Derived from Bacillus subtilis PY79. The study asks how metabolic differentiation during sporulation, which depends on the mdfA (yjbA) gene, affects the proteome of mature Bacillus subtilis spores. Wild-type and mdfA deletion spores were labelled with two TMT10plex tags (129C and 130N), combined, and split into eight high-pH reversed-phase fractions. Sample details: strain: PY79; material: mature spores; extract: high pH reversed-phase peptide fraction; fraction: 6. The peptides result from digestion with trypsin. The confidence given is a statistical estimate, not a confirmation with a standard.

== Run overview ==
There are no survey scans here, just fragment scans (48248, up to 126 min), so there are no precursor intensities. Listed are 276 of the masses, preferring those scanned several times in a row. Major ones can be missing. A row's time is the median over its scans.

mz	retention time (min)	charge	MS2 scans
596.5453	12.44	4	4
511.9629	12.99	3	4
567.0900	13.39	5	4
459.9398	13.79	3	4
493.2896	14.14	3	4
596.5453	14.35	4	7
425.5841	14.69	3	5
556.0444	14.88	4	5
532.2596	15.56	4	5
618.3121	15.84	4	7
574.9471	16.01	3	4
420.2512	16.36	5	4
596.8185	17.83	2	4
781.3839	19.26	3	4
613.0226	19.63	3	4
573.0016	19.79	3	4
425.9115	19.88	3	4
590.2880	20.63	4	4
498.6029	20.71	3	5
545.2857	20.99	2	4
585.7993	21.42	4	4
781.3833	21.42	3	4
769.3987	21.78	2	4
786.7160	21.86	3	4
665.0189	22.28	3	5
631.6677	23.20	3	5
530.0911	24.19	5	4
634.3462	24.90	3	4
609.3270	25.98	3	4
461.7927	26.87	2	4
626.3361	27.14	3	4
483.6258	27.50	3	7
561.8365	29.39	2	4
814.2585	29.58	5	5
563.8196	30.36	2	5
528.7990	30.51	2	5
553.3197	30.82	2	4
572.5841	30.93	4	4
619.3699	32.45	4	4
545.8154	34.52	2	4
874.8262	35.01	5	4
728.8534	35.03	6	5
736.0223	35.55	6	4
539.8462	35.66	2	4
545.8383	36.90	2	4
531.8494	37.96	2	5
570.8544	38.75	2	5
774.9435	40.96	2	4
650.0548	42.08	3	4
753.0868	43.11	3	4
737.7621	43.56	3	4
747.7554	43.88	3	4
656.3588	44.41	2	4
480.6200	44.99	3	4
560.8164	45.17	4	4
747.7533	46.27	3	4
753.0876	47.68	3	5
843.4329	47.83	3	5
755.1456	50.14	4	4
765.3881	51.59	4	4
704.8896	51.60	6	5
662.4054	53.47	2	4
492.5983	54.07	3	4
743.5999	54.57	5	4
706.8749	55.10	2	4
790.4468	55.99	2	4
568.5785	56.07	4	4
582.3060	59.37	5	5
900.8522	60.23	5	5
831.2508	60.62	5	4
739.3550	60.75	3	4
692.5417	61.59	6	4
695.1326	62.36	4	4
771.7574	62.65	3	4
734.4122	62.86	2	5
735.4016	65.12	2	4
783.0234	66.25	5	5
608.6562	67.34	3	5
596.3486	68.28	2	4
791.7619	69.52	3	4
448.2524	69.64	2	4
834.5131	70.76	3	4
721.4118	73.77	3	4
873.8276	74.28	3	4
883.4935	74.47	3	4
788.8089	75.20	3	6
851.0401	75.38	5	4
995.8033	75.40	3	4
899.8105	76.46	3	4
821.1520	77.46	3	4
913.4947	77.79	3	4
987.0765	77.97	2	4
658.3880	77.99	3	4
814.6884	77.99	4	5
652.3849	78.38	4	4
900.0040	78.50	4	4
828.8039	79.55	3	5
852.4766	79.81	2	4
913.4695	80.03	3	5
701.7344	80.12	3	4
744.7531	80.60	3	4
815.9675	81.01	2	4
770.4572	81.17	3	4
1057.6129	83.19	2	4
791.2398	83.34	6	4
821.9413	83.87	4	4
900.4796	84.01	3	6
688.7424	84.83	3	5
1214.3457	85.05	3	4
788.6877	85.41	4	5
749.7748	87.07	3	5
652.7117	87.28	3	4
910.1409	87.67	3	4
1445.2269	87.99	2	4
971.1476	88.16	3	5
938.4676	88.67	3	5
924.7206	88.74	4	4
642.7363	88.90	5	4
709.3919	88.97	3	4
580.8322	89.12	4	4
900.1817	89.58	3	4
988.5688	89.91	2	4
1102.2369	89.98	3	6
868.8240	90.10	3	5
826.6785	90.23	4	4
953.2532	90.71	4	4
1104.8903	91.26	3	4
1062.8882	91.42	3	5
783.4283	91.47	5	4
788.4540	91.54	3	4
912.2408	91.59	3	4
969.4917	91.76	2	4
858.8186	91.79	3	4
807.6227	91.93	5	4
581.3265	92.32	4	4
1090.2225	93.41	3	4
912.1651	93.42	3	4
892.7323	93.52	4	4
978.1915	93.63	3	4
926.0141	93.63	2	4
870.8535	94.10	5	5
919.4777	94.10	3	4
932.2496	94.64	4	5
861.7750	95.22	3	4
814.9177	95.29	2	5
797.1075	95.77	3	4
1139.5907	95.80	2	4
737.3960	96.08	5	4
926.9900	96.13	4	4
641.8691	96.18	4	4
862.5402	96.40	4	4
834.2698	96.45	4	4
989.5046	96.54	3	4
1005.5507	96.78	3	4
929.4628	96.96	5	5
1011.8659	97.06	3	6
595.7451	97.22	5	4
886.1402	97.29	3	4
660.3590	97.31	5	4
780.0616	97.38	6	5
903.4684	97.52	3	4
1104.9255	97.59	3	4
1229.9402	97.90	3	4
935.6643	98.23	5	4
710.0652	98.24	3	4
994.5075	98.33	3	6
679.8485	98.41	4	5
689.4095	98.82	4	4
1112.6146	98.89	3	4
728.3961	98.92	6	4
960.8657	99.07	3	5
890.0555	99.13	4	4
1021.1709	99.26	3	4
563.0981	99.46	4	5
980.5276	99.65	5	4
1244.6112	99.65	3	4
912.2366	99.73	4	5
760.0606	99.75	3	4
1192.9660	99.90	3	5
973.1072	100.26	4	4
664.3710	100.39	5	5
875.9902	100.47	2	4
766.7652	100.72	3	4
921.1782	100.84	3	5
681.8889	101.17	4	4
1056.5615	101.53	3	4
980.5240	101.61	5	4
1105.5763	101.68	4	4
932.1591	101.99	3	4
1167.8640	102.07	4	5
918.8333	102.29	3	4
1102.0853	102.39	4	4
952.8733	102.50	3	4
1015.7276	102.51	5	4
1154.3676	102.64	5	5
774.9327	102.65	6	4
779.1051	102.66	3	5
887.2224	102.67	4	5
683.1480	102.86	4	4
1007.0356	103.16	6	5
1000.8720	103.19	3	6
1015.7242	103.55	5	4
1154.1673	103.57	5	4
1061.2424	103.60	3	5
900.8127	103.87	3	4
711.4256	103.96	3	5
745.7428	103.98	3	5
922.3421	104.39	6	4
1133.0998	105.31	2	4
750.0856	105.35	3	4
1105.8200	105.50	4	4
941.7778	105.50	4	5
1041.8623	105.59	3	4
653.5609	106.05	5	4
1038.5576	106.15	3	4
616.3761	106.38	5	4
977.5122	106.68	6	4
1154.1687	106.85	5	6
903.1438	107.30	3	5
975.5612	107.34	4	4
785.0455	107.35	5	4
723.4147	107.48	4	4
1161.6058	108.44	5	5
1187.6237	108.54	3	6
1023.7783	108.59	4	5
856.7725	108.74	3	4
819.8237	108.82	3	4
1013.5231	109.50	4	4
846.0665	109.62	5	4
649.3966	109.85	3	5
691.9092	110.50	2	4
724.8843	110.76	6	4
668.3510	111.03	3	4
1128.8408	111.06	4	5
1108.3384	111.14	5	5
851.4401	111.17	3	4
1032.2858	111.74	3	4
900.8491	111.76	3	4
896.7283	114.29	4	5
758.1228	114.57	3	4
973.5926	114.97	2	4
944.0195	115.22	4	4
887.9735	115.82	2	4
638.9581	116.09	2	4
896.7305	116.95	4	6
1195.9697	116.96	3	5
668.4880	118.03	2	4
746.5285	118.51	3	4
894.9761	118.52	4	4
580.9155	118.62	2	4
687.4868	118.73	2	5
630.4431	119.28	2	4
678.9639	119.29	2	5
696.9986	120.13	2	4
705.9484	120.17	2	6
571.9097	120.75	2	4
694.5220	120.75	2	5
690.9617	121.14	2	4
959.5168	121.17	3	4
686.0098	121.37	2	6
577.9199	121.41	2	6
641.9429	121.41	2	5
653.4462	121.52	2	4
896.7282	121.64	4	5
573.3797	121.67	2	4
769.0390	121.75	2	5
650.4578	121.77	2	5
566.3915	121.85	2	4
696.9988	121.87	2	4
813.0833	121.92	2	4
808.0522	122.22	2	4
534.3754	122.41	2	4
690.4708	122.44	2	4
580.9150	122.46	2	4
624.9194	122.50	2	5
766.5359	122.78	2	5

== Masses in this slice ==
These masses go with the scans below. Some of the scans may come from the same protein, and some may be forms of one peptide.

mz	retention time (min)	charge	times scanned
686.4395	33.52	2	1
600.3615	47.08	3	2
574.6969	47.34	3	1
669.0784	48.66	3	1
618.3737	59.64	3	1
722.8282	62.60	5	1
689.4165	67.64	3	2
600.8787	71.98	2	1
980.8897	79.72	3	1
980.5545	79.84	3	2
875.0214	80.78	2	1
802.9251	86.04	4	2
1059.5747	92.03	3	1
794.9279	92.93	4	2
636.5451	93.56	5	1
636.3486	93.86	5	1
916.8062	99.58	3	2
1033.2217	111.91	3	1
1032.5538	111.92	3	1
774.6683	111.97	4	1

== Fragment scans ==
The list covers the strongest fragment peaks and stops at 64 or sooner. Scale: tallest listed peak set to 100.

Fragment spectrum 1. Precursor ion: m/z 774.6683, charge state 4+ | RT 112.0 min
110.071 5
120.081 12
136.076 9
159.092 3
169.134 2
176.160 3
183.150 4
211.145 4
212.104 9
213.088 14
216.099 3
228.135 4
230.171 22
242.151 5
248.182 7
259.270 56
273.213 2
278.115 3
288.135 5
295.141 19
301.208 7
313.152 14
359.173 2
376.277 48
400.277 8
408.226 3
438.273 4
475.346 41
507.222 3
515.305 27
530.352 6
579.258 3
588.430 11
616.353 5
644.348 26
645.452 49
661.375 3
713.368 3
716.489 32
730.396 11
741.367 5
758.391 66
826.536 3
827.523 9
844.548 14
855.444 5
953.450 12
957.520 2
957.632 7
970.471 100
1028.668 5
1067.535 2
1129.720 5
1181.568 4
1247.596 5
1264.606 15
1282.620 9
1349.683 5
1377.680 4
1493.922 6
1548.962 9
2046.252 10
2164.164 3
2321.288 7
Top candidate: [+229.1629]-AVDENPDPNTIFGYGFTALQAGLVK[+229.1629]
Assignment confidence: 0.99
Lower-ranked matches: none close
Marked peaks:
Imm-F 120.081
Imm-Y 136.076
int. NP 212.104
int. PD 213.088
int. NT 216.099
cleaved tag 230.171
int. LQ 242.151
a1+ 273.213
int. GYG 278.115
int. PNT-H2O 295.141
b1+ 301.208
int. PNT 313.152
y1+ 376.277
b2+ 400.277
y2+ 475.346
b3+ 515.305
y3+ 588.430
a4+ 616.353
b4+ 644.348
y4+ 645.452
y5+ 716.489
a5+ 730.396
b5-NH3+ 741.367
b5+ 758.391
y6-NH3+ 827.523
y6+ 844.548
b6+ 855.444
b7-NH3+ 953.450
y7+ 957.632
b7+ 970.471
y8+ 1028.668
y9+ 1129.720
b9+ 1181.568
b10-H2O+ 1264.606
b10+ 1282.620
b11-H2O+ 1377.680

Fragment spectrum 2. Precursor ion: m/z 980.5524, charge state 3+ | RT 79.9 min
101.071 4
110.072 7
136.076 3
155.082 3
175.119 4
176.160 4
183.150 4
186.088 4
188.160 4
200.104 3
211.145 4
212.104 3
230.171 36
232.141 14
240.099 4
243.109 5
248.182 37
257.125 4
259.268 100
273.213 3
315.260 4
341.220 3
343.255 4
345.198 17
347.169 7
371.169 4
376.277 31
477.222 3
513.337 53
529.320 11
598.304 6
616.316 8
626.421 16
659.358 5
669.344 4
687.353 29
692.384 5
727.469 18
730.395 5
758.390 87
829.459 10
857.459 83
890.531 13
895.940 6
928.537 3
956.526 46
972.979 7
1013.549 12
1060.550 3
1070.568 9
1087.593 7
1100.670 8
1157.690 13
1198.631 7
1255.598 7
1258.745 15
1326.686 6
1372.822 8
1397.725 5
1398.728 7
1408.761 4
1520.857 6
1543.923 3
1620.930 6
Top candidate: [+229.1629]-DPSSAAVVGGQQAGLLTGPLYTIHK[+229.1629] at M+1
Assignment confidence: 0.99
Lower-ranked matches: none close
Marked peaks:
Imm-Q 101.071
Imm-H 110.072
Imm-Y 136.076
int. GP 155.082
int. PL-CO 183.150
int. GQ 186.088
int. QA 200.104
int. PL 211.145
cleaved tag 230.171
int. GGQ 243.109
int. QQ 257.125
int. AAVV 341.220
b1+ 345.198
int. GGQQ 371.169
y1+ 376.277
y2+ 513.337
b4-H2O+ 598.304
b4+ 616.316
y3+ 626.421
a5+ 659.358
b5-H2O+ 669.344
b5+ 687.353
y4+ 727.469
a6+ 730.395
b6+ 758.390
a7+ 829.459
b7+ 857.459
y5+ 890.531
a8+ 928.537
b8+ 956.526
b9+ 1013.549
b10+ 1070.568
y7+ 1100.670
y8+ 1157.690
b11+ 1198.631
y9+ 1258.745
b12+ 1326.686
b13+ 1397.725
b13+ iso1 1398.728

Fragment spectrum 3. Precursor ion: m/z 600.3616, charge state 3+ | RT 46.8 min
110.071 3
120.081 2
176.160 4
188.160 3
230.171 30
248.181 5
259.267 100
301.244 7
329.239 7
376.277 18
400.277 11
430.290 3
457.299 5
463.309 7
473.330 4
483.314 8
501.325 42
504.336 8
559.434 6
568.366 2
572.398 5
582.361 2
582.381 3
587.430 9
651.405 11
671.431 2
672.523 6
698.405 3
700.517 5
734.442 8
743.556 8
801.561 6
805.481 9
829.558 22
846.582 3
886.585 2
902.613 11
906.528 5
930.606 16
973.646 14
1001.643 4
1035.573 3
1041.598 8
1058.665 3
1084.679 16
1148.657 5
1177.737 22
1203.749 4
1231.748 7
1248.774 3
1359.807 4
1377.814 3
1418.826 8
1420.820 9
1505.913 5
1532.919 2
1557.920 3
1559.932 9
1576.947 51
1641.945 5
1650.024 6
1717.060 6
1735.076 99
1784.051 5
Top candidate: [+229.1629]-K[+229.1629]LETAM[+15.9949]FQK[+229.1629]
Assignment confidence: 0.99
Lower-ranked matches: none close
Marked peaks:
Imm-F 120.081
cleaved tag 230.171
y1+ 376.277
b5++ 501.325
y2+ 504.336
a1+ 559.434
b1+ 587.430
y3+ 651.405
a2+ 672.523
b2+ 700.517
y4-CH4SO+ 734.442
a3+ 801.561
y5-CH4SO+ 805.481
b3+ 829.558
a4+ 902.613
y6-CH4SO+ 906.528
b4+ 930.606
a5+ 973.646
b5+ 1001.643
y7-CH4SO+ 1035.573
b6-CH4SO+ 1084.679
y8-CH4SO+ 1148.657
b7-CH4SO+ 1231.748
b8-CH4SO+ 1359.807

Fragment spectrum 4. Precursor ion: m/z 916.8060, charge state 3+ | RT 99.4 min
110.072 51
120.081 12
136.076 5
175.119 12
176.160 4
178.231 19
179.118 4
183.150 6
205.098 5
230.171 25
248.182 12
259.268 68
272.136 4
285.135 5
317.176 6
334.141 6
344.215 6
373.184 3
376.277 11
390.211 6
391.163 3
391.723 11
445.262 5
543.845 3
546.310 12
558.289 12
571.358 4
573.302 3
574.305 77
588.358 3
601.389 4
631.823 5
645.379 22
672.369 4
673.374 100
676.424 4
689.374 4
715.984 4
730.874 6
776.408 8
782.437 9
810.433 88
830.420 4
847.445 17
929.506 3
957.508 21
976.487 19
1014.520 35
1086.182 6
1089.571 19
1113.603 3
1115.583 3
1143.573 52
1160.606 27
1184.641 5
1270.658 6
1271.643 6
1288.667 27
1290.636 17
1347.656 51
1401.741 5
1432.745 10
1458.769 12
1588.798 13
Top candidate: [+229.1629]-GGTEVHFGEFGIQALEASWITNR
Assignment confidence: 0.99
Lower-ranked matches: none close
Marked peaks:
Imm-H 110.072
Imm-F 120.081
y1+ 175.119
int. FG 205.098
cleaved tag 230.171
y2-NH3+ 272.136
int. HF 285.135
int. FGE 334.141
b2+ 344.215
y3-NH3+ 373.184
y3+ 390.211
int. GEFG 391.163
b3+ 445.262
a4+ 546.310
b4+ 574.305
a5+ 645.379
b5+ 673.374
y5+ 689.374
b12++ 730.874
y6+ 776.408
a6+ 782.437
b6+ 810.433
b14++ 830.420
y7+ 847.445
a7+ 929.506
b7+ 957.508
y8+ 976.487
b8+ 1014.520
y9+ 1089.571
b9+ 1143.573
y10+ 1160.606
y11-H2O+ 1270.658
y11-NH3+ 1271.643
y11+ 1288.667
b10+ 1290.636
b11+ 1347.656
y12+ 1401.741
y13+ 1458.769
b13+ 1588.798

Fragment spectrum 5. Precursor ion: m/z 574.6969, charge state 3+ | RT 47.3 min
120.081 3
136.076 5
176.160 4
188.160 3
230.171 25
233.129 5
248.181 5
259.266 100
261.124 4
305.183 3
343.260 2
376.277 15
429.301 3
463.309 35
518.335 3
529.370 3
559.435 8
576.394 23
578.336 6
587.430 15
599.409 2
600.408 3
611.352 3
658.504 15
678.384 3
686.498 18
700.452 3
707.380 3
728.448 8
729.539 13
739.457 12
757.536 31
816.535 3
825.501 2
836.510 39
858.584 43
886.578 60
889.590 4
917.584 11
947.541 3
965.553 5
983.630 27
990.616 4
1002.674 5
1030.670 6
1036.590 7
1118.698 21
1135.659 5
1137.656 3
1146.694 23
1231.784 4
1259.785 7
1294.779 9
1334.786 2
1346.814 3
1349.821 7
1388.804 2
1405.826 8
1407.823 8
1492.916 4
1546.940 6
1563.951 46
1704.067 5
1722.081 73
Top candidate: [+229.1629]-K[+229.1629]VAEPYLSK[+229.1629]
Assignment confidence: 0.99
Lower-ranked matches: none close
Marked peaks:
Imm-Y 136.076
cleaved tag 230.171
int. PY-CO 233.129
int. PY 261.124
y1+ 376.277
y2+ 463.309
a1+ 559.435
y3+ 576.394
b1+ 587.430
a2+ 658.504
b2+ 686.498
a3+ 729.539
y4+ 739.457
b3+ 757.536
y5+ 836.510
a4+ 858.584
b4+ 886.578
y6-H2O+ 947.541
y6+ 965.553
b5+ 983.630
y7+ 1036.590
a6+ 1118.698
y8+ 1135.659
b6+ 1146.694
a7+ 1231.784
b7+ 1259.785
b8+ 1346.814
parent+ 1722.081

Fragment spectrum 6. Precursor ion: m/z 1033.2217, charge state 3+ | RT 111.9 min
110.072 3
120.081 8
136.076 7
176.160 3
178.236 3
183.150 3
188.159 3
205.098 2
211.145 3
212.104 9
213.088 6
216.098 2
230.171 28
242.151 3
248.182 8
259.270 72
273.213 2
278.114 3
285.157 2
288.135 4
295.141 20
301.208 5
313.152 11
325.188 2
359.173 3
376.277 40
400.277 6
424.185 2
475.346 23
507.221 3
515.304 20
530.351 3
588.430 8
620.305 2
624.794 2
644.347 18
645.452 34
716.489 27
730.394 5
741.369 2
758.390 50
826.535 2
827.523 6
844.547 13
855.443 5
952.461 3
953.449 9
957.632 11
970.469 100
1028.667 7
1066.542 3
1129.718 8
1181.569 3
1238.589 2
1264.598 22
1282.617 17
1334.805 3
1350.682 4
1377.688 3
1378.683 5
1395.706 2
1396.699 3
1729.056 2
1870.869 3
Top candidate: [+229.1629]-AVDENPDPNTIFGYGFTALQAGLVK[+229.1629] at M+2
Assignment confidence: 0.99
Lower-ranked matches: none close
Marked peaks:
Imm-F 120.081
Imm-Y 136.076
int. FG 205.098
int. NP 212.104
int. PD 213.088
int. NT 216.098
cleaved tag 230.171
int. LQ 242.151
a1+ 273.213
int. GYG 278.114
int. PNT-H2O 295.141
b1+ 301.208
int. PNT 313.152
y1+ 376.277
b2+ 400.277
int. NPDP 424.185
y2+ 475.346
b3+ 515.304
y3+ 588.430
b4+ 644.347
y4+ 645.452
y5+ 716.489
a5+ 730.394
b5-NH3+ 741.369
b5+ 758.390
y6-NH3+ 827.523
y6+ 844.547
b6+ 855.443
b7-H2O+ 952.461
b7-NH3+ 953.449
y7+ 957.632
b7+ 970.469
y8+ 1028.667
y9+ 1129.718
b9+ 1181.569
b10-H2O+ 1264.598
b10+ 1282.617
b11-H2O+ 1377.688
b11-NH3+ 1378.683
b11+ 1395.706
b11+ iso1 1396.699

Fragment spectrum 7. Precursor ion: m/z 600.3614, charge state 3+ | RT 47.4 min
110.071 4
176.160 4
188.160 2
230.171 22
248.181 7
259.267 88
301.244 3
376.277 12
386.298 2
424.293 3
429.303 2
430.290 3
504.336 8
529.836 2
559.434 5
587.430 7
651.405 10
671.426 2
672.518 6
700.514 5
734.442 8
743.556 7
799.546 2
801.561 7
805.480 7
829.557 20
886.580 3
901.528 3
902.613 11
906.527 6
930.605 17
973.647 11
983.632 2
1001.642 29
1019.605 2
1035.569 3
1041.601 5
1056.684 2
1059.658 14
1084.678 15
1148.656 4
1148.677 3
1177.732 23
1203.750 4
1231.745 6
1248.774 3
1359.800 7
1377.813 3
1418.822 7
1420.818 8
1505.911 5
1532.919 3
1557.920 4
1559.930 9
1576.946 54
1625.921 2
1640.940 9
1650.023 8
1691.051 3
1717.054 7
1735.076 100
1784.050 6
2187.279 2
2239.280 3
Same precursor as scan 3. The peaks in common include scan 3's b1+, b2+, b3+, b4+, b5+, y1+, y2+ and y3+.
Top candidate: [+229.1629]-K[+229.1629]LETAM[+15.9949]FQK[+229.1629]
Assignment confidence: 0.99
Lower-ranked matches: none close
Marked peaks:
cleaved tag 230.171
y1+ 376.277
y2+ 504.336
a1+ 559.434
b1+ 587.430
y3+ 651.405
a2+ 672.518
b2+ 700.514
y4-CH4SO+ 734.442
a3+ 801.561
y5-CH4SO+ 805.480
b3+ 829.557
a4+ 902.613
y6-CH4SO+ 906.527
b4+ 930.605
a5+ 973.647
b5-H2O+ 983.632
b5+ 1001.642
y7-CH4SO+ 1035.569
b6-CH4SO+ 1084.678
y8-CH4SO+ 1148.656
b6+ 1148.677
b7-CH4SO+ 1231.745
b8-CH4SO+ 1359.800

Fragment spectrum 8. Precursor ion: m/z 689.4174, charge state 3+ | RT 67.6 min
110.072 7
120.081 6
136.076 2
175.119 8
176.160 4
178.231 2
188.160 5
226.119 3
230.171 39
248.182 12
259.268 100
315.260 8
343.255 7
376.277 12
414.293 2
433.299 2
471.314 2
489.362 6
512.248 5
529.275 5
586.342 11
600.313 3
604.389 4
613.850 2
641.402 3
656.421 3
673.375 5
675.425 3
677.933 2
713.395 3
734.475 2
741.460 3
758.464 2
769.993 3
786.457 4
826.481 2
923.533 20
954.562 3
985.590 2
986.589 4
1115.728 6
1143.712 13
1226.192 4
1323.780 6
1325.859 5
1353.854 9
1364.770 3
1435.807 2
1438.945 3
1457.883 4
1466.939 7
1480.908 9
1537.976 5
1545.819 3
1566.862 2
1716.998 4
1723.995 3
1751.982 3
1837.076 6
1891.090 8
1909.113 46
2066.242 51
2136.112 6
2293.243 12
Top candidate: [+229.1629]-IQN[+0.9840]SIK[+229.1629]PLLAPQER
Assignment confidence: 0.99
Lower-ranked matches: none close
Marked peaks:
y1+ 175.119
cleaved tag 230.171
a1+ 315.260
b1+ 343.255
b2+ 471.314
y4-NH3+ 512.248
y4+ 529.275
b3+ 586.342
y5+ 600.313
b4+ 673.375
y6+ 713.395
a5+ 758.464
b5+ 786.457
y7+ 826.481
y8+ 923.533
a6+ 1115.728
b6+ 1143.712
a8+ 1325.859
b8+ 1353.854
a9+ 1438.945
b9+ 1466.939
y11+ 1480.908
b10+ 1537.976
y13+ 1723.995
parent+ 2066.242

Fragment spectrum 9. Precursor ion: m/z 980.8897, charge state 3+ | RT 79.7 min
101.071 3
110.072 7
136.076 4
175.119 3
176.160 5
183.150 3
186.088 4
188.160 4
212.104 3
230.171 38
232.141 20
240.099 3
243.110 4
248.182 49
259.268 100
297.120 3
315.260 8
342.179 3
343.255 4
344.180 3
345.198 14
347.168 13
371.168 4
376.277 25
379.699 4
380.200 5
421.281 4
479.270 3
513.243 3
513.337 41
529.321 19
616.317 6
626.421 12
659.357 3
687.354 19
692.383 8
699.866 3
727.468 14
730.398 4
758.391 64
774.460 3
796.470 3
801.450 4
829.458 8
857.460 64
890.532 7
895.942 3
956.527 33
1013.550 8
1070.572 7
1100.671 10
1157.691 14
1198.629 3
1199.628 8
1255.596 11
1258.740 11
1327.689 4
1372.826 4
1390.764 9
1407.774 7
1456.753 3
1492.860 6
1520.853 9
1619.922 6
Top candidate: [+229.1629]-DPSSAAVVGGQQAGLLTGPLYTIHK[+229.1629] at M+2
Assignment confidence: 0.95
Lower-ranked matches: none close
Marked peaks:
Imm-Q 101.071
Imm-H 110.072
Imm-Y 136.076
int. GQ 186.088
cleaved tag 230.171
int. GGQ 243.110
int. VGGQ 342.179
b1+ 345.198
int. GGQQ 371.168
y1+ 376.277
y2+ 513.337
b4+ 616.317
y3+ 626.421
a5+ 659.357
b5+ 687.354
y4+ 727.468
a6+ 730.398
b6+ 758.391
b7+ 857.460
y5+ 890.532
b8+ 956.527
b9+ 1013.550
b10+ 1070.572
y7+ 1100.671
y8+ 1157.691
b11+ 1198.629
b11+ iso1 1199.628
y9+ 1258.740

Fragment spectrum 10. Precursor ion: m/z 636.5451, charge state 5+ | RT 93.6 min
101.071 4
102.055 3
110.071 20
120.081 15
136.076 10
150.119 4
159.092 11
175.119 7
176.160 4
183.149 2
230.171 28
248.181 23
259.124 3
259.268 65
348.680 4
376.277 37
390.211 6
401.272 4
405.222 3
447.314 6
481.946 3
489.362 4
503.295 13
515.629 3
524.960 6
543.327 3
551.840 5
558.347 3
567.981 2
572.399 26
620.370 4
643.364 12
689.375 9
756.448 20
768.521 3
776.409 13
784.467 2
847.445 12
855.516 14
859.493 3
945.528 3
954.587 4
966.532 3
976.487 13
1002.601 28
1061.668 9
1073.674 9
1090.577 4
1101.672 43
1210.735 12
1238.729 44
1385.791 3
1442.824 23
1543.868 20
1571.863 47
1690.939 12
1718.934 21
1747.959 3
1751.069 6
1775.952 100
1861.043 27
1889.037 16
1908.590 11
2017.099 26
Top candidate: [+229.1629]-AK[+229.1629]GGTEVHFGEFGIQALEASWITNR at M+2
Assignment confidence: 0.99
Lower-ranked matches: none close
Marked peaks:
Imm-Q 101.071
Imm-E 102.055
Imm-H 110.071
Imm-F 120.081
Imm-W 159.092
y1+ 175.119
cleaved tag 230.171
y3+ 390.211
y4+ 503.295
y5+ 689.375
y6+ 776.409
y7+ 847.445
y8+ 976.487
b6+ 1002.601
a7+ 1073.674
b7+ 1101.672
a8+ 1210.735
b8+ 1238.729
b9+ 1385.791
b10+ 1442.824
a11+ 1543.868
b11+ 1571.863
a12+ 1690.939
b12+ 1718.934
a13+ 1747.959
b13+ 1775.952
a14+ 1861.043
b14+ 1889.037
b15+ 2017.099

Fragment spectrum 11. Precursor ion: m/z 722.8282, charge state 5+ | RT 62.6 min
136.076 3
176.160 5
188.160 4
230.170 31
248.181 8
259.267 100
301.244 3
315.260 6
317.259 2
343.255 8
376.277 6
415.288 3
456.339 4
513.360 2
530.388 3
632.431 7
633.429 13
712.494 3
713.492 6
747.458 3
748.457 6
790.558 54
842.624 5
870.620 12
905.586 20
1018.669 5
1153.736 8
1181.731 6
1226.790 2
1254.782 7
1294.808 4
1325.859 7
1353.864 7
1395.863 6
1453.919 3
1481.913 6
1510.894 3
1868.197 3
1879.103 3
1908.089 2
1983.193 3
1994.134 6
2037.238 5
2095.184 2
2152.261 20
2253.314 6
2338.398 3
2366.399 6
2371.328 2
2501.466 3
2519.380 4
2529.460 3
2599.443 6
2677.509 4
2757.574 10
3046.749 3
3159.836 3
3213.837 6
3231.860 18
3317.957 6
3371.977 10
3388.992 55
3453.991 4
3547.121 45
Top candidate: [+229.1629]-LIGK[+229.1629]PGETVQM[+15.9949]K[+229.1629]DDTLYINGK[+229.1629]K[+229.1629]
Assignment confidence: 0.90
Lower-ranked matches: none close
Marked peaks:
Imm-Y 136.076
cleaved tag 230.170
a1+ 315.260
b1+ 343.255
y1+ 376.277
b2+ 456.339
b3+ 513.360
y3+ 790.558
a4+ 842.624
b4+ 870.620
b7+ 1153.736
a8+ 1226.790
b8+ 1254.782
a9+ 1325.859
b9+ 1353.864
a10+ 1453.919
b10+ 1481.913
b13-CH4SO+ 2037.238
b14-CH4SO+ 2152.261
b15-CH4SO+ 2253.314
b16-CH4SO+ 2366.399
b17-CH4SO+ 2529.460

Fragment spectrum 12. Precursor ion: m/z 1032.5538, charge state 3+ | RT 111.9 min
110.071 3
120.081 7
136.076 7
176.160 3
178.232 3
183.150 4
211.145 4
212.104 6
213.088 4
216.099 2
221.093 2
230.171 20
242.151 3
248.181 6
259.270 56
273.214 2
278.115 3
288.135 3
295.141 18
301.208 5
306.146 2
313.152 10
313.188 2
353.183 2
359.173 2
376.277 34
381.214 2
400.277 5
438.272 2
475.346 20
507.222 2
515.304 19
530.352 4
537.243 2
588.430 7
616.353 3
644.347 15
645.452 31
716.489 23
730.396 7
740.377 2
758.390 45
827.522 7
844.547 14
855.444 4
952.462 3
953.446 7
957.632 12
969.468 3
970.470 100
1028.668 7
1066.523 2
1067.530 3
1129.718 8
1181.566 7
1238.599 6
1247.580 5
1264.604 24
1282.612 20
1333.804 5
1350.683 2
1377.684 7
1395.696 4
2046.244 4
Same neutral mass as scan 1, at another charge and at about the same time. The peaks in common include that scan's y2+, y3+, y4+, y5+, y6+, y7+, y8+ and y9+.
Top candidate: [+229.1629]-AVDENPDPNTIFGYGFTALQAGLVK[+229.1629]
Assignment confidence: 0.99
Lower-ranked matches: none close
Marked peaks:
Imm-F 120.081
Imm-Y 136.076
int. NP 212.104
int. PD 213.088
int. NT 216.099
int. GY 221.093
cleaved tag 230.171
int. LQ 242.151
a1+ 273.214
int. GYG 278.115
int. GFT-H2O 288.135
int. PNT-H2O 295.141
b1+ 301.208
int. GFT 306.146
int. PNT 313.152
int. ALQ 313.188
y1+ 376.277
b2+ 400.277
y2+ 475.346
b3+ 515.304
y3+ 588.430
a4+ 616.353
b4+ 644.347
y4+ 645.452
y5+ 716.489
a5+ 730.396
b5-H2O+ 740.377
b5+ 758.390
y6-NH3+ 827.522
y6+ 844.547
b6+ 855.444
b7-H2O+ 952.462
b7-NH3+ 953.446
y7+ 957.632
b7+ 970.470
y8+ 1028.668
b8+ 1067.530
y9+ 1129.718
b9+ 1181.566
b10-H2O+ 1264.604
b10+ 1282.612
y11+ 1333.804
b11-H2O+ 1377.684
b11+ 1395.696

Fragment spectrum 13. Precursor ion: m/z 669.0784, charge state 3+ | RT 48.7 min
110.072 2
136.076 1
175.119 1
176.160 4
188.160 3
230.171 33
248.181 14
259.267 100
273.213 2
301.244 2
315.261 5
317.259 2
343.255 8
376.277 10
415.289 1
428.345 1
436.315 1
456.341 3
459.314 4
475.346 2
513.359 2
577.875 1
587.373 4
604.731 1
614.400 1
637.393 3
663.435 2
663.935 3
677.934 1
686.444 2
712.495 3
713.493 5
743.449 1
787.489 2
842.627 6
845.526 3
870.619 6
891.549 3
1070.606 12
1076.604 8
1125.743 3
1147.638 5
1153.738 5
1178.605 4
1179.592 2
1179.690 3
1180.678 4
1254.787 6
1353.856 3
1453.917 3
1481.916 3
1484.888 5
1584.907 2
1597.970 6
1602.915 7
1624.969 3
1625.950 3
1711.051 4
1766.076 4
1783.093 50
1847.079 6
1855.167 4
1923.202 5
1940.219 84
Top candidate: [+229.1629]-LIGK[+229.1629]PGETVQM[+15.9949]K[+229.1629] at M+1
Assignment confidence: 0.90
Lower-ranked matches: none close
Marked peaks:
cleaved tag 230.171
a1+ 315.261
b1+ 343.255
y1+ 376.277
a2+ 428.345
b2+ 456.341
y2-CH4SO+ 459.314
b3+ 513.359
y3-CH4SO+ 587.373
y4-CH4SO+ 686.444
y5-CH4SO+ 787.489
a4+ 842.627
b4+ 870.619
y8-CH4SO+ 1070.606
a7+ 1125.743
b7+ 1153.738
b8+ 1254.787
b9+ 1353.856
a10+ 1453.917
b10+ 1481.916
y10-CH4SO+ 1484.888
y11-CH4SO+ 1597.970

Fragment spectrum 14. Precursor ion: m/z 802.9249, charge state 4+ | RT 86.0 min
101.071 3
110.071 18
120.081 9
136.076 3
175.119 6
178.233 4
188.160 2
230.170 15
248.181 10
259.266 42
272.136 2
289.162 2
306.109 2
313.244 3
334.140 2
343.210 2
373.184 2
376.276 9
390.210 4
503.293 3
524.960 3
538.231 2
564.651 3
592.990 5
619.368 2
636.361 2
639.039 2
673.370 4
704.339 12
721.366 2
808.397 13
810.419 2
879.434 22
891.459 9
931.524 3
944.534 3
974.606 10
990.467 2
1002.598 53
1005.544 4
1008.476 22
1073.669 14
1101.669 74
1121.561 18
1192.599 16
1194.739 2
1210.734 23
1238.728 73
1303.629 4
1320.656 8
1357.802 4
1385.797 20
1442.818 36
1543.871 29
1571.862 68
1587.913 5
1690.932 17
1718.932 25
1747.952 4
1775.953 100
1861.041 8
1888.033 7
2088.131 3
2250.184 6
Top candidate: [+229.1629]-AK[+229.1629]GGTEVHFGEFGIQALEASW[+31.9898]ITNR
Assignment confidence: 0.90
Lower-ranked matches: none close
Marked peaks:
Imm-Q 101.071
Imm-H 110.071
Imm-F 120.081
y1+ 175.119
cleaved tag 230.170
y2-NH3+ 272.136
y2+ 289.162
int. SW[+31.9898] 306.109
int. FGE 334.140
y3-NH3+ 373.184
y3+ 390.210
y4+ 503.293
y5-NH3+ 704.339
y5+ 721.366
y6+ 808.397
y14-H2O++ 810.419
y7+ 879.434
a6+ 974.606
y8-H2O+ 990.467
b6+ 1002.598
y8+ 1008.476
a7+ 1073.669
b7+ 1101.669
y9+ 1121.561
y10+ 1192.599
a8+ 1210.734
b8+ 1238.728
y11-NH3+ 1303.629
y11+ 1320.656
a9+ 1357.802
b9+ 1385.797
b10+ 1442.818
a11+ 1543.871
b11+ 1571.862
a12+ 1690.932
b12+ 1718.932
a13+ 1747.952
b13+ 1775.953
b16+ 2088.131

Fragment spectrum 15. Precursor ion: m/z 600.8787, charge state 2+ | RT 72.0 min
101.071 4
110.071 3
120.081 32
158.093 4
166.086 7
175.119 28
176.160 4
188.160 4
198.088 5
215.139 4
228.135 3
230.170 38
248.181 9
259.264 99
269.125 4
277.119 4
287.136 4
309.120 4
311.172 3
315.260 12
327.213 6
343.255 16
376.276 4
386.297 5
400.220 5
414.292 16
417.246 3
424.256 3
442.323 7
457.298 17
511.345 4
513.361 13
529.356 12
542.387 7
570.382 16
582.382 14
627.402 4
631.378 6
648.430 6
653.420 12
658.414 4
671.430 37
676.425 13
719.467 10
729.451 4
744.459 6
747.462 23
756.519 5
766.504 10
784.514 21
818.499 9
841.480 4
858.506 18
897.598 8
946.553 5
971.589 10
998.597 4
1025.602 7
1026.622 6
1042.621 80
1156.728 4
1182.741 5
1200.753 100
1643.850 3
Top candidate: [+229.1629]-LNITILER
Assignment confidence: 0.99
Lower-ranked matches: none close
Marked peaks:
y1-NH3+ 158.093
y1+ 175.119
cleaved tag 230.170
y2-NH3+ 287.136
a1+ 315.260
b1+ 343.255
y3-NH3+ 400.220
y3+ 417.246
b2+ 457.298
a3+ 542.387
b3+ 570.382
y5+ 631.378
b4-H2O+ 653.420
b4+ 671.430
y6+ 744.459
a5+ 756.519
b5-H2O+ 766.504
b5+ 784.514
y7-NH3+ 841.480
y7+ 858.506
b6+ 897.598
parent+ 1200.753

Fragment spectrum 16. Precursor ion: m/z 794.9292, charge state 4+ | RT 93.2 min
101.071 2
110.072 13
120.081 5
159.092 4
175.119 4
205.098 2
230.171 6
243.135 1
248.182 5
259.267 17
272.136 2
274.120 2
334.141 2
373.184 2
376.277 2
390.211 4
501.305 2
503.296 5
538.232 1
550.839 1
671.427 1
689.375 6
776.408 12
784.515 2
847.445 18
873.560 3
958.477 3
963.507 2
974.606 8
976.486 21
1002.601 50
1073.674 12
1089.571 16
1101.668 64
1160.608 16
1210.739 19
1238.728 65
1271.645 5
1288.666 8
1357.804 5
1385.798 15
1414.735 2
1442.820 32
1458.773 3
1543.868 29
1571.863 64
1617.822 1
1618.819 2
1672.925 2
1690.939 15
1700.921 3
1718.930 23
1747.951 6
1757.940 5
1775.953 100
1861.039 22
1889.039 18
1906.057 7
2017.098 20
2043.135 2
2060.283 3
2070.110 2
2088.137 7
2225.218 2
Relative to scan 14, the neutral mass is about 31.98 Da lighter. Recurring here: that scan's b10+, b11+, b12+, b13+, b16+, y1+, y3+ and y4+. Moved by the same mass: that scan's y5+ to 689.375, y6+ to 776.408, y7+ to 847.445, y8+ to 976.486, y9+ to 1089.571.
Top candidate: [+229.1629]-AK[+229.1629]GGTEVHFGEFGIQALEASWITNR
Assignment confidence: 0.99
Lower-ranked matches: none close
Marked peaks:
Imm-Q 101.071
Imm-H 110.072
Imm-F 120.081
Imm-W 159.092
y1+ 175.119
int. FG 205.098
cleaved tag 230.171
int. LE 243.135
y2-NH3+ 272.136
int. SW 274.120
int. FGE 334.141
y3-NH3+ 373.184
y3+ 390.211
y4+ 503.296
y5+ 689.375
y6+ 776.408
y7+ 847.445
b5+ 873.560
y8-H2O+ 958.477
a6+ 974.606
y8+ 976.486
b6+ 1002.601
a7+ 1073.674
y9+ 1089.571
b7+ 1101.668
y10+ 1160.608
a8+ 1210.739
b8+ 1238.728
y11-NH3+ 1271.645
y11+ 1288.666
a9+ 1357.804
b9+ 1385.798
b10+ 1442.820
y13+ 1458.773
a11+ 1543.868
b11+ 1571.863
a12+ 1690.939
b12-H2O+ 1700.921
b12+ 1718.930
a13+ 1747.951
b13-H2O+ 1757.940
b13+ 1775.953
a14+ 1861.039
b14+ 1889.039
b15+ 2017.098
b16-H2O+ 2070.110
b16+ 2088.137

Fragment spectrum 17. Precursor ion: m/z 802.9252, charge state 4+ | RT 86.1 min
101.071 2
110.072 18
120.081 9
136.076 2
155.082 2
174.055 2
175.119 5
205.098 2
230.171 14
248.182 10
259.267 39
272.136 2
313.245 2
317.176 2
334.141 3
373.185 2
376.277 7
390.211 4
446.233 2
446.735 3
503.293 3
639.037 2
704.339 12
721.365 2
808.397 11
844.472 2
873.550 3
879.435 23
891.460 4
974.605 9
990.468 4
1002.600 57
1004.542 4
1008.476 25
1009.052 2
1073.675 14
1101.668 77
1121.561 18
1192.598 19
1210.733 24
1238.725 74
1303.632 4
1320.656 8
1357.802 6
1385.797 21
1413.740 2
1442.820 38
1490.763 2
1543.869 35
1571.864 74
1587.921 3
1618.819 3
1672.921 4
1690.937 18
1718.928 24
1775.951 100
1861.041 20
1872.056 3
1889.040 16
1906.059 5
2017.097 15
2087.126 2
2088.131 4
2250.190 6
The same precursor as scan 14 and at about the same time. Recurring here: scan 14's y4+, y5+, y6+, y7+, y8+, y9+, y10+ and y11+.
Top candidate: [+229.1629]-AK[+229.1629]GGTEVHFGEFGIQALEASW[+31.9898]ITNR
Assignment confidence: 0.90
Lower-ranked matches: none close
Marked peaks:
Imm-Q 101.071
Imm-H 110.072
Imm-F 120.081
y1+ 175.119
int. FG 205.098
cleaved tag 230.171
y2-NH3+ 272.136
int. FGE 334.141
y3-NH3+ 373.185
y3+ 390.211
y4+ 503.293
y5-NH3+ 704.339
y5+ 721.365
y6+ 808.397
b5+ 873.550
y7+ 879.435
a6+ 974.605
y8-H2O+ 990.468
b6+ 1002.600
y8+ 1008.476
b15++ 1009.052
a7+ 1073.675
b7+ 1101.668
y9+ 1121.561
y10+ 1192.598
a8+ 1210.733
b8+ 1238.725
y11-NH3+ 1303.632
y11+ 1320.656
a9+ 1357.802
b9+ 1385.797
b10+ 1442.820
y13+ 1490.763
a11+ 1543.869
b11+ 1571.864
a12+ 1690.937
b12+ 1718.928
b13+ 1775.951
a14+ 1861.041
b14+ 1889.040
b15+ 2017.097
b16+ 2088.131

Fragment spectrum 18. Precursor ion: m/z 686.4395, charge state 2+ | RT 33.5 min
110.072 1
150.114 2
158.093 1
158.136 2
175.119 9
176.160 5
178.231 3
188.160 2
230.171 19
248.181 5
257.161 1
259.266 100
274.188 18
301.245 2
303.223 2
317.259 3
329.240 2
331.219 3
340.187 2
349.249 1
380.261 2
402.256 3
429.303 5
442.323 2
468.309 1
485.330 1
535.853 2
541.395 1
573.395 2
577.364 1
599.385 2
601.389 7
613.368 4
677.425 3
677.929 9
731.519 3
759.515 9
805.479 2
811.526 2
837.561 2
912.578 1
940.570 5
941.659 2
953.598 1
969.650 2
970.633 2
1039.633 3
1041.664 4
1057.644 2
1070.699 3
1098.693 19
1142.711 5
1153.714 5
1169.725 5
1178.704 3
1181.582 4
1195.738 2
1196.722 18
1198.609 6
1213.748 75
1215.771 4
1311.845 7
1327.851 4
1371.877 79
Top candidate: [+229.1629]-TAK[+229.1629]PLEVR
Assignment confidence: 0.99
Lower-ranked matches: none close
Marked peaks:
y1-NH3+ 158.093
y1+ 175.119
cleaved tag 230.171
y2-NH3+ 257.161
y2+ 274.188
a1+ 303.223
b1+ 331.219
b2+ 402.256
b5++ 485.330
b7++ 599.385
y5+ 613.368
parent-NH3++ 677.929
a3+ 731.519
b3+ 759.515
a5+ 941.659
y6-NH3+ 953.598
b5+ 969.650
y6+ 970.633
y7+ 1041.664
a6+ 1070.699
b6+ 1098.693
parent+ 1371.877

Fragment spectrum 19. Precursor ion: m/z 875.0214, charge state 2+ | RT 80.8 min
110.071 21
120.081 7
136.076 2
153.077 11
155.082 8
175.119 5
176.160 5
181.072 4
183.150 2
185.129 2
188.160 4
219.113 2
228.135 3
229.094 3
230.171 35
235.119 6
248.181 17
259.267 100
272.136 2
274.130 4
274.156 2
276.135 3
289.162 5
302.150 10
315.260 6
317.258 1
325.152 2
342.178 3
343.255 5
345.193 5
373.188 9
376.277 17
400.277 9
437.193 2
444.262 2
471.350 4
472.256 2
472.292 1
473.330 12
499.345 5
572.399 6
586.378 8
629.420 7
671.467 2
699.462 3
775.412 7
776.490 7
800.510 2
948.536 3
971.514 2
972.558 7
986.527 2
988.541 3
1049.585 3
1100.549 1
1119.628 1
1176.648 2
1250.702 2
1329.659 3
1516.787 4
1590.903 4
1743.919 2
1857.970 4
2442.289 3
Top candidate: [+229.1629]-LGVSLTGDFGPVK[+229.1629] at M+1
Assignment confidence: 0.98
Lower-ranked matches: none close
Marked peaks:
Imm-F 120.081
cleaved tag 230.171
int. FGP 302.150
a1+ 315.260
b1+ 343.255
y1+ 376.277
b2+ 400.277
a3+ 471.350
b3+ 499.345
y3+ 572.399
b4+ 586.378
y4+ 629.420
a5+ 671.467
b5+ 699.462
y5+ 776.490
b6+ 800.510
y7+ 948.536
b8+ 972.558
y8+ 1049.585
b9+ 1119.628
b10+ 1176.648

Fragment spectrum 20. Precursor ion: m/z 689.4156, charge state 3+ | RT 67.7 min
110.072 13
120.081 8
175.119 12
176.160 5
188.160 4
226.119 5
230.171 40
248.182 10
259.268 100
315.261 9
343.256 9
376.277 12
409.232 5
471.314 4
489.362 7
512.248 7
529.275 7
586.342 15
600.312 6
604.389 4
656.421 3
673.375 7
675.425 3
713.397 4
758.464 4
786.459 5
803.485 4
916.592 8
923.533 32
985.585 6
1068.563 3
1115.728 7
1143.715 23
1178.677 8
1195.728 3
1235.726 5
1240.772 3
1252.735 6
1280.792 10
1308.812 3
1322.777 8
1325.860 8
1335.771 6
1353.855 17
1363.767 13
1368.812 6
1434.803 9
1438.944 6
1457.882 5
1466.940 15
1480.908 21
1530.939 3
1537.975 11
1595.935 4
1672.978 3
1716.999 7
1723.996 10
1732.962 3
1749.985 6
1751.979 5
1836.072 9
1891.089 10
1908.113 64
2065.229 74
Same precursor as scan 8 and at about the same time. Recurring here: that scan's b10+, y1+, y4+, y5+, y6+, y8+, y11+ and y13+.
Top candidate: [+229.1629]-IQN[+0.9840]SIK[+229.1629]PLLAPQER
Assignment confidence: 0.99
Lower-ranked matches: none close
Marked peaks:
y1+ 175.119
cleaved tag 230.171
a1+ 315.261
b1+ 343.256
b2+ 471.314
y4-NH3+ 512.248
y4+ 529.275
b3+ 586.342
y5+ 600.312
b4+ 673.375
y6+ 713.397
a5+ 758.464
b5+ 786.459
y8+ 923.533
a6+ 1115.728
b6+ 1143.715
b7+ 1240.772
y9+ 1280.792
a8+ 1325.860
b8+ 1353.855
a9+ 1438.944
b9+ 1466.940
y11+ 1480.908
b10+ 1537.975
y12+ 1595.935
y13+ 1723.996

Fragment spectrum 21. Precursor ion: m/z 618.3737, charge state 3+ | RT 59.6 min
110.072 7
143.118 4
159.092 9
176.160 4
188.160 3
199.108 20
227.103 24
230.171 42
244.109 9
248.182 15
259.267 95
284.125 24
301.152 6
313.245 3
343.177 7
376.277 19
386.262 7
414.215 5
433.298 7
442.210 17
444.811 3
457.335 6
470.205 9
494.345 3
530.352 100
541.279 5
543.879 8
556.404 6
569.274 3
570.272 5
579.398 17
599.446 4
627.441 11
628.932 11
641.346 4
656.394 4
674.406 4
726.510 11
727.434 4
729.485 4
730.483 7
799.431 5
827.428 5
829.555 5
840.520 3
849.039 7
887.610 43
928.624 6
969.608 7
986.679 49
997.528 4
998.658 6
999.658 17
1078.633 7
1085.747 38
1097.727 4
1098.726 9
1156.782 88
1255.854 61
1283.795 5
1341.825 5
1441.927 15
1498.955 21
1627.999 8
Top candidate: GAPEGWVAVVK[+229.1629]PGK[+229.1629]
Assignment confidence: 0.99
Lower-ranked matches: none close
Marked peaks:
Imm-W 159.092
int. PE-CO 199.108
int. PE 227.103
cleaved tag 230.171
int. GW 244.109
int. PEG 284.125
int. GWV 343.177
y1+ 376.277
int. GWVA 414.215
y2+ 433.298
int. VK[+229.1629] 457.335
int. PEGW 470.205
y3+ 530.352
int. VVK[+229.1629] 556.404
int. PEGWV 569.274
int. AVVK[+229.1629] 627.441
y4+ 887.610
y5+ 986.679
y6+ 1085.747
y7+ 1156.782
y8+ 1255.854
y9+ 1441.927
y10+ 1498.955
y11+ 1627.999

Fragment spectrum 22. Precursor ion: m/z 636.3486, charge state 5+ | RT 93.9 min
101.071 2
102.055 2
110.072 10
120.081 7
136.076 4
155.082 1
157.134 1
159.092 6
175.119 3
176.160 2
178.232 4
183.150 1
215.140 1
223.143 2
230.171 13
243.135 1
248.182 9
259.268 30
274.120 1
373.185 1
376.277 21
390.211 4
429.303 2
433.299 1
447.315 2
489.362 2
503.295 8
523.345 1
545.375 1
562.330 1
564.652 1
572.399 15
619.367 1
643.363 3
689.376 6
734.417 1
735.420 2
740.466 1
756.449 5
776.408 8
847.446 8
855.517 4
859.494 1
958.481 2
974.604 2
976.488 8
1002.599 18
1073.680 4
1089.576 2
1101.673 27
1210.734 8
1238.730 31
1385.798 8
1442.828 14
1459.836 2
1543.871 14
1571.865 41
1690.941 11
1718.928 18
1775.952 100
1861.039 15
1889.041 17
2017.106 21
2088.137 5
Top candidate: [+229.1629]-AK[+229.1629]GGTEVHFGEFGIQALEASWITNR at M+1
Assignment confidence: 0.99
Lower-ranked matches: none close
Marked peaks:
Imm-Q 101.071
Imm-E 102.055
Imm-H 110.072
Imm-F 120.081
Imm-W 159.092
y1+ 175.119
int. IT 215.140
cleaved tag 230.171
int. LE 243.135
int. SW 274.120
y3-NH3+ 373.185
y3+ 390.211
y4+ 503.295
y5+ 689.376
b17+++ 734.417
y6+ 776.408
y7+ 847.446
y8-H2O+ 958.481
a6+ 974.604
y8+ 976.488
b6+ 1002.599
a7+ 1073.680
y9+ 1089.576
b7+ 1101.673
a8+ 1210.734
b8+ 1238.730
b9+ 1385.798
b10+ 1442.828
a11+ 1543.871
b11+ 1571.865
a12+ 1690.941
b12+ 1718.928
b13+ 1775.952
a14+ 1861.039
b14+ 1889.041
b15+ 2017.106
b16+ 2088.137

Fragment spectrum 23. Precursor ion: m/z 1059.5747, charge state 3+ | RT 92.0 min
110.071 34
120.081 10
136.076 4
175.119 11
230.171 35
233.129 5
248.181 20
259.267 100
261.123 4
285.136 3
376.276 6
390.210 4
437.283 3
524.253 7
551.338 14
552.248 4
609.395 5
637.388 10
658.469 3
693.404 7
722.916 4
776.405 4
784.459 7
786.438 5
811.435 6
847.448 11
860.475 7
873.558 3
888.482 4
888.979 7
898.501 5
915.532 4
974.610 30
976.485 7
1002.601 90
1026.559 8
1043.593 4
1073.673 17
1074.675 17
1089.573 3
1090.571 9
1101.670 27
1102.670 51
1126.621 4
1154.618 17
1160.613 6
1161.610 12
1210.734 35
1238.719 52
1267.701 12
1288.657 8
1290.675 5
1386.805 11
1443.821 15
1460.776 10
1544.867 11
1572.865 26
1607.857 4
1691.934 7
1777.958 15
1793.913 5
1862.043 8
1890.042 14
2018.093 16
Same neutral mass as scan 16, in a different charge state. Shared peaks include scan 16's y1+, y3+, y6+, y7+, y8+, y9+, y10+ and y11+.
Top candidate: [+229.1629]-AK[+229.1629]GGTEVHFGEFGIQALEASWITNR
Assignment confidence: 0.90
Lower-ranked matches: none close
Marked peaks:
Imm-H 110.071
Imm-F 120.081
y1+ 175.119
cleaved tag 230.171
y3+ 390.210
b5++ 437.283
b7++ 551.338
b2+ 658.469
b9++ 693.404
y6+ 776.405
b11++ 786.438
y7+ 847.448
b5+ 873.558
b13++ 888.482
b13++ iso1 888.979
a6+ 974.610
y8+ 976.485
b6+ 1002.601
a7+ 1073.673
a7+ iso1 1074.675
y9+ 1089.573
b7+ 1101.670
y10+ 1160.613
a8+ 1210.734
b8+ 1238.719
y11+ 1288.657

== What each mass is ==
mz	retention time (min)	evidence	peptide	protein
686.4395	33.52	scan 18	[+229.1629]-TAK[+229.1629]PLEVR	rplP
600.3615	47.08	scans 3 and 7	[+229.1629]-K[+229.1629]LETAM[+15.9949]FQK[+229.1629]	bshC
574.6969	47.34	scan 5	[+229.1629]-K[+229.1629]VAEPYLSK[+229.1629]	sipT
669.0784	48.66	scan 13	[+229.1629]-LIGK[+229.1629]PGETVQM[+15.9949]K[+229.1629] at M+1	sipT
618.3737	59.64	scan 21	GAPEGWVAVVK[+229.1629]PGK[+229.1629]	rplP
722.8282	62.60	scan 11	[+229.1629]-LIGK[+229.1629]PGETVQM[+15.9949]K[+229.1629]DDTLYINGK[+229.1629]K[+229.1629]	sipT
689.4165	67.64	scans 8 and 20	[+229.1629]-IQN[+0.9840]SIK[+229.1629]PLLAPQER	bshC
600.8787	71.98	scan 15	[+229.1629]-LNITILER	bshC
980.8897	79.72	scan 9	[+229.1629]-DPSSAAVVGGQQAGLLTGPLYTIHK[+229.1629] at M+2	bshC
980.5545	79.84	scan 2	[+229.1629]-DPSSAAVVGGQQAGLLTGPLYTIHK[+229.1629] at M+1	bshC
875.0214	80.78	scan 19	[+229.1629]-LGVSLTGDFGPVK[+229.1629] at M+1	sipT
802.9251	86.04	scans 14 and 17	[+229.1629]-AK[+229.1629]GGTEVHFGEFGIQALEASW[+31.9898]ITNR	rplP
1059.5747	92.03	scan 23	[+229.1629]-AK[+229.1629]GGTEVHFGEFGIQALEASWITNR	rplP
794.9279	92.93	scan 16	[+229.1629]-AK[+229.1629]GGTEVHFGEFGIQALEASWITNR	rplP
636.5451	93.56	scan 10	[+229.1629]-AK[+229.1629]GGTEVHFGEFGIQALEASWITNR at M+2	rplP
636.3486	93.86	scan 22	[+229.1629]-AK[+229.1629]GGTEVHFGEFGIQALEASWITNR at M+1	rplP
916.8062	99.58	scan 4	[+229.1629]-GGTEVHFGEFGIQALEASWITNR	rplP
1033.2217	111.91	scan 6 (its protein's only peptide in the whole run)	[+229.1629]-AVDENPDPNTIFGYGFTALQAGLVK[+229.1629] at M+2	ypiA (rests on one peptide)
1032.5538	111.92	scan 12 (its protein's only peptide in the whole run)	[+229.1629]-AVDENPDPNTIFGYGFTALQAGLVK[+229.1629]	ypiA (rests on one peptide)
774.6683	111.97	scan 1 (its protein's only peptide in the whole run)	[+229.1629]-AVDENPDPNTIFGYGFTALQAGLVK[+229.1629]	ypiA (rests on one peptide)

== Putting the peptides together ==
- Scans 2, 3, 7, 8, 9, 15 and 20: 4 peptides of Putative cysteine ligase BshC (bshC, P55342). These scans cover residues 81-105, 239-247, 378-385 and 491-504 of its 539 residues.
- Scans 4, 10, 14, 16, 17, 18, 21, 22 and 23: 4 peptides of Large ribosomal subunit protein uL16 (rplP, P14577). These scans cover residues 21-45, 75-82 and 88-101 of its 144 residues.
- Scans 5, 11, 13 and 19: 4 peptides of Signal peptidase I T (sipT, P71013). These scans cover residues 95-124 and 132-144 of its 193 residues.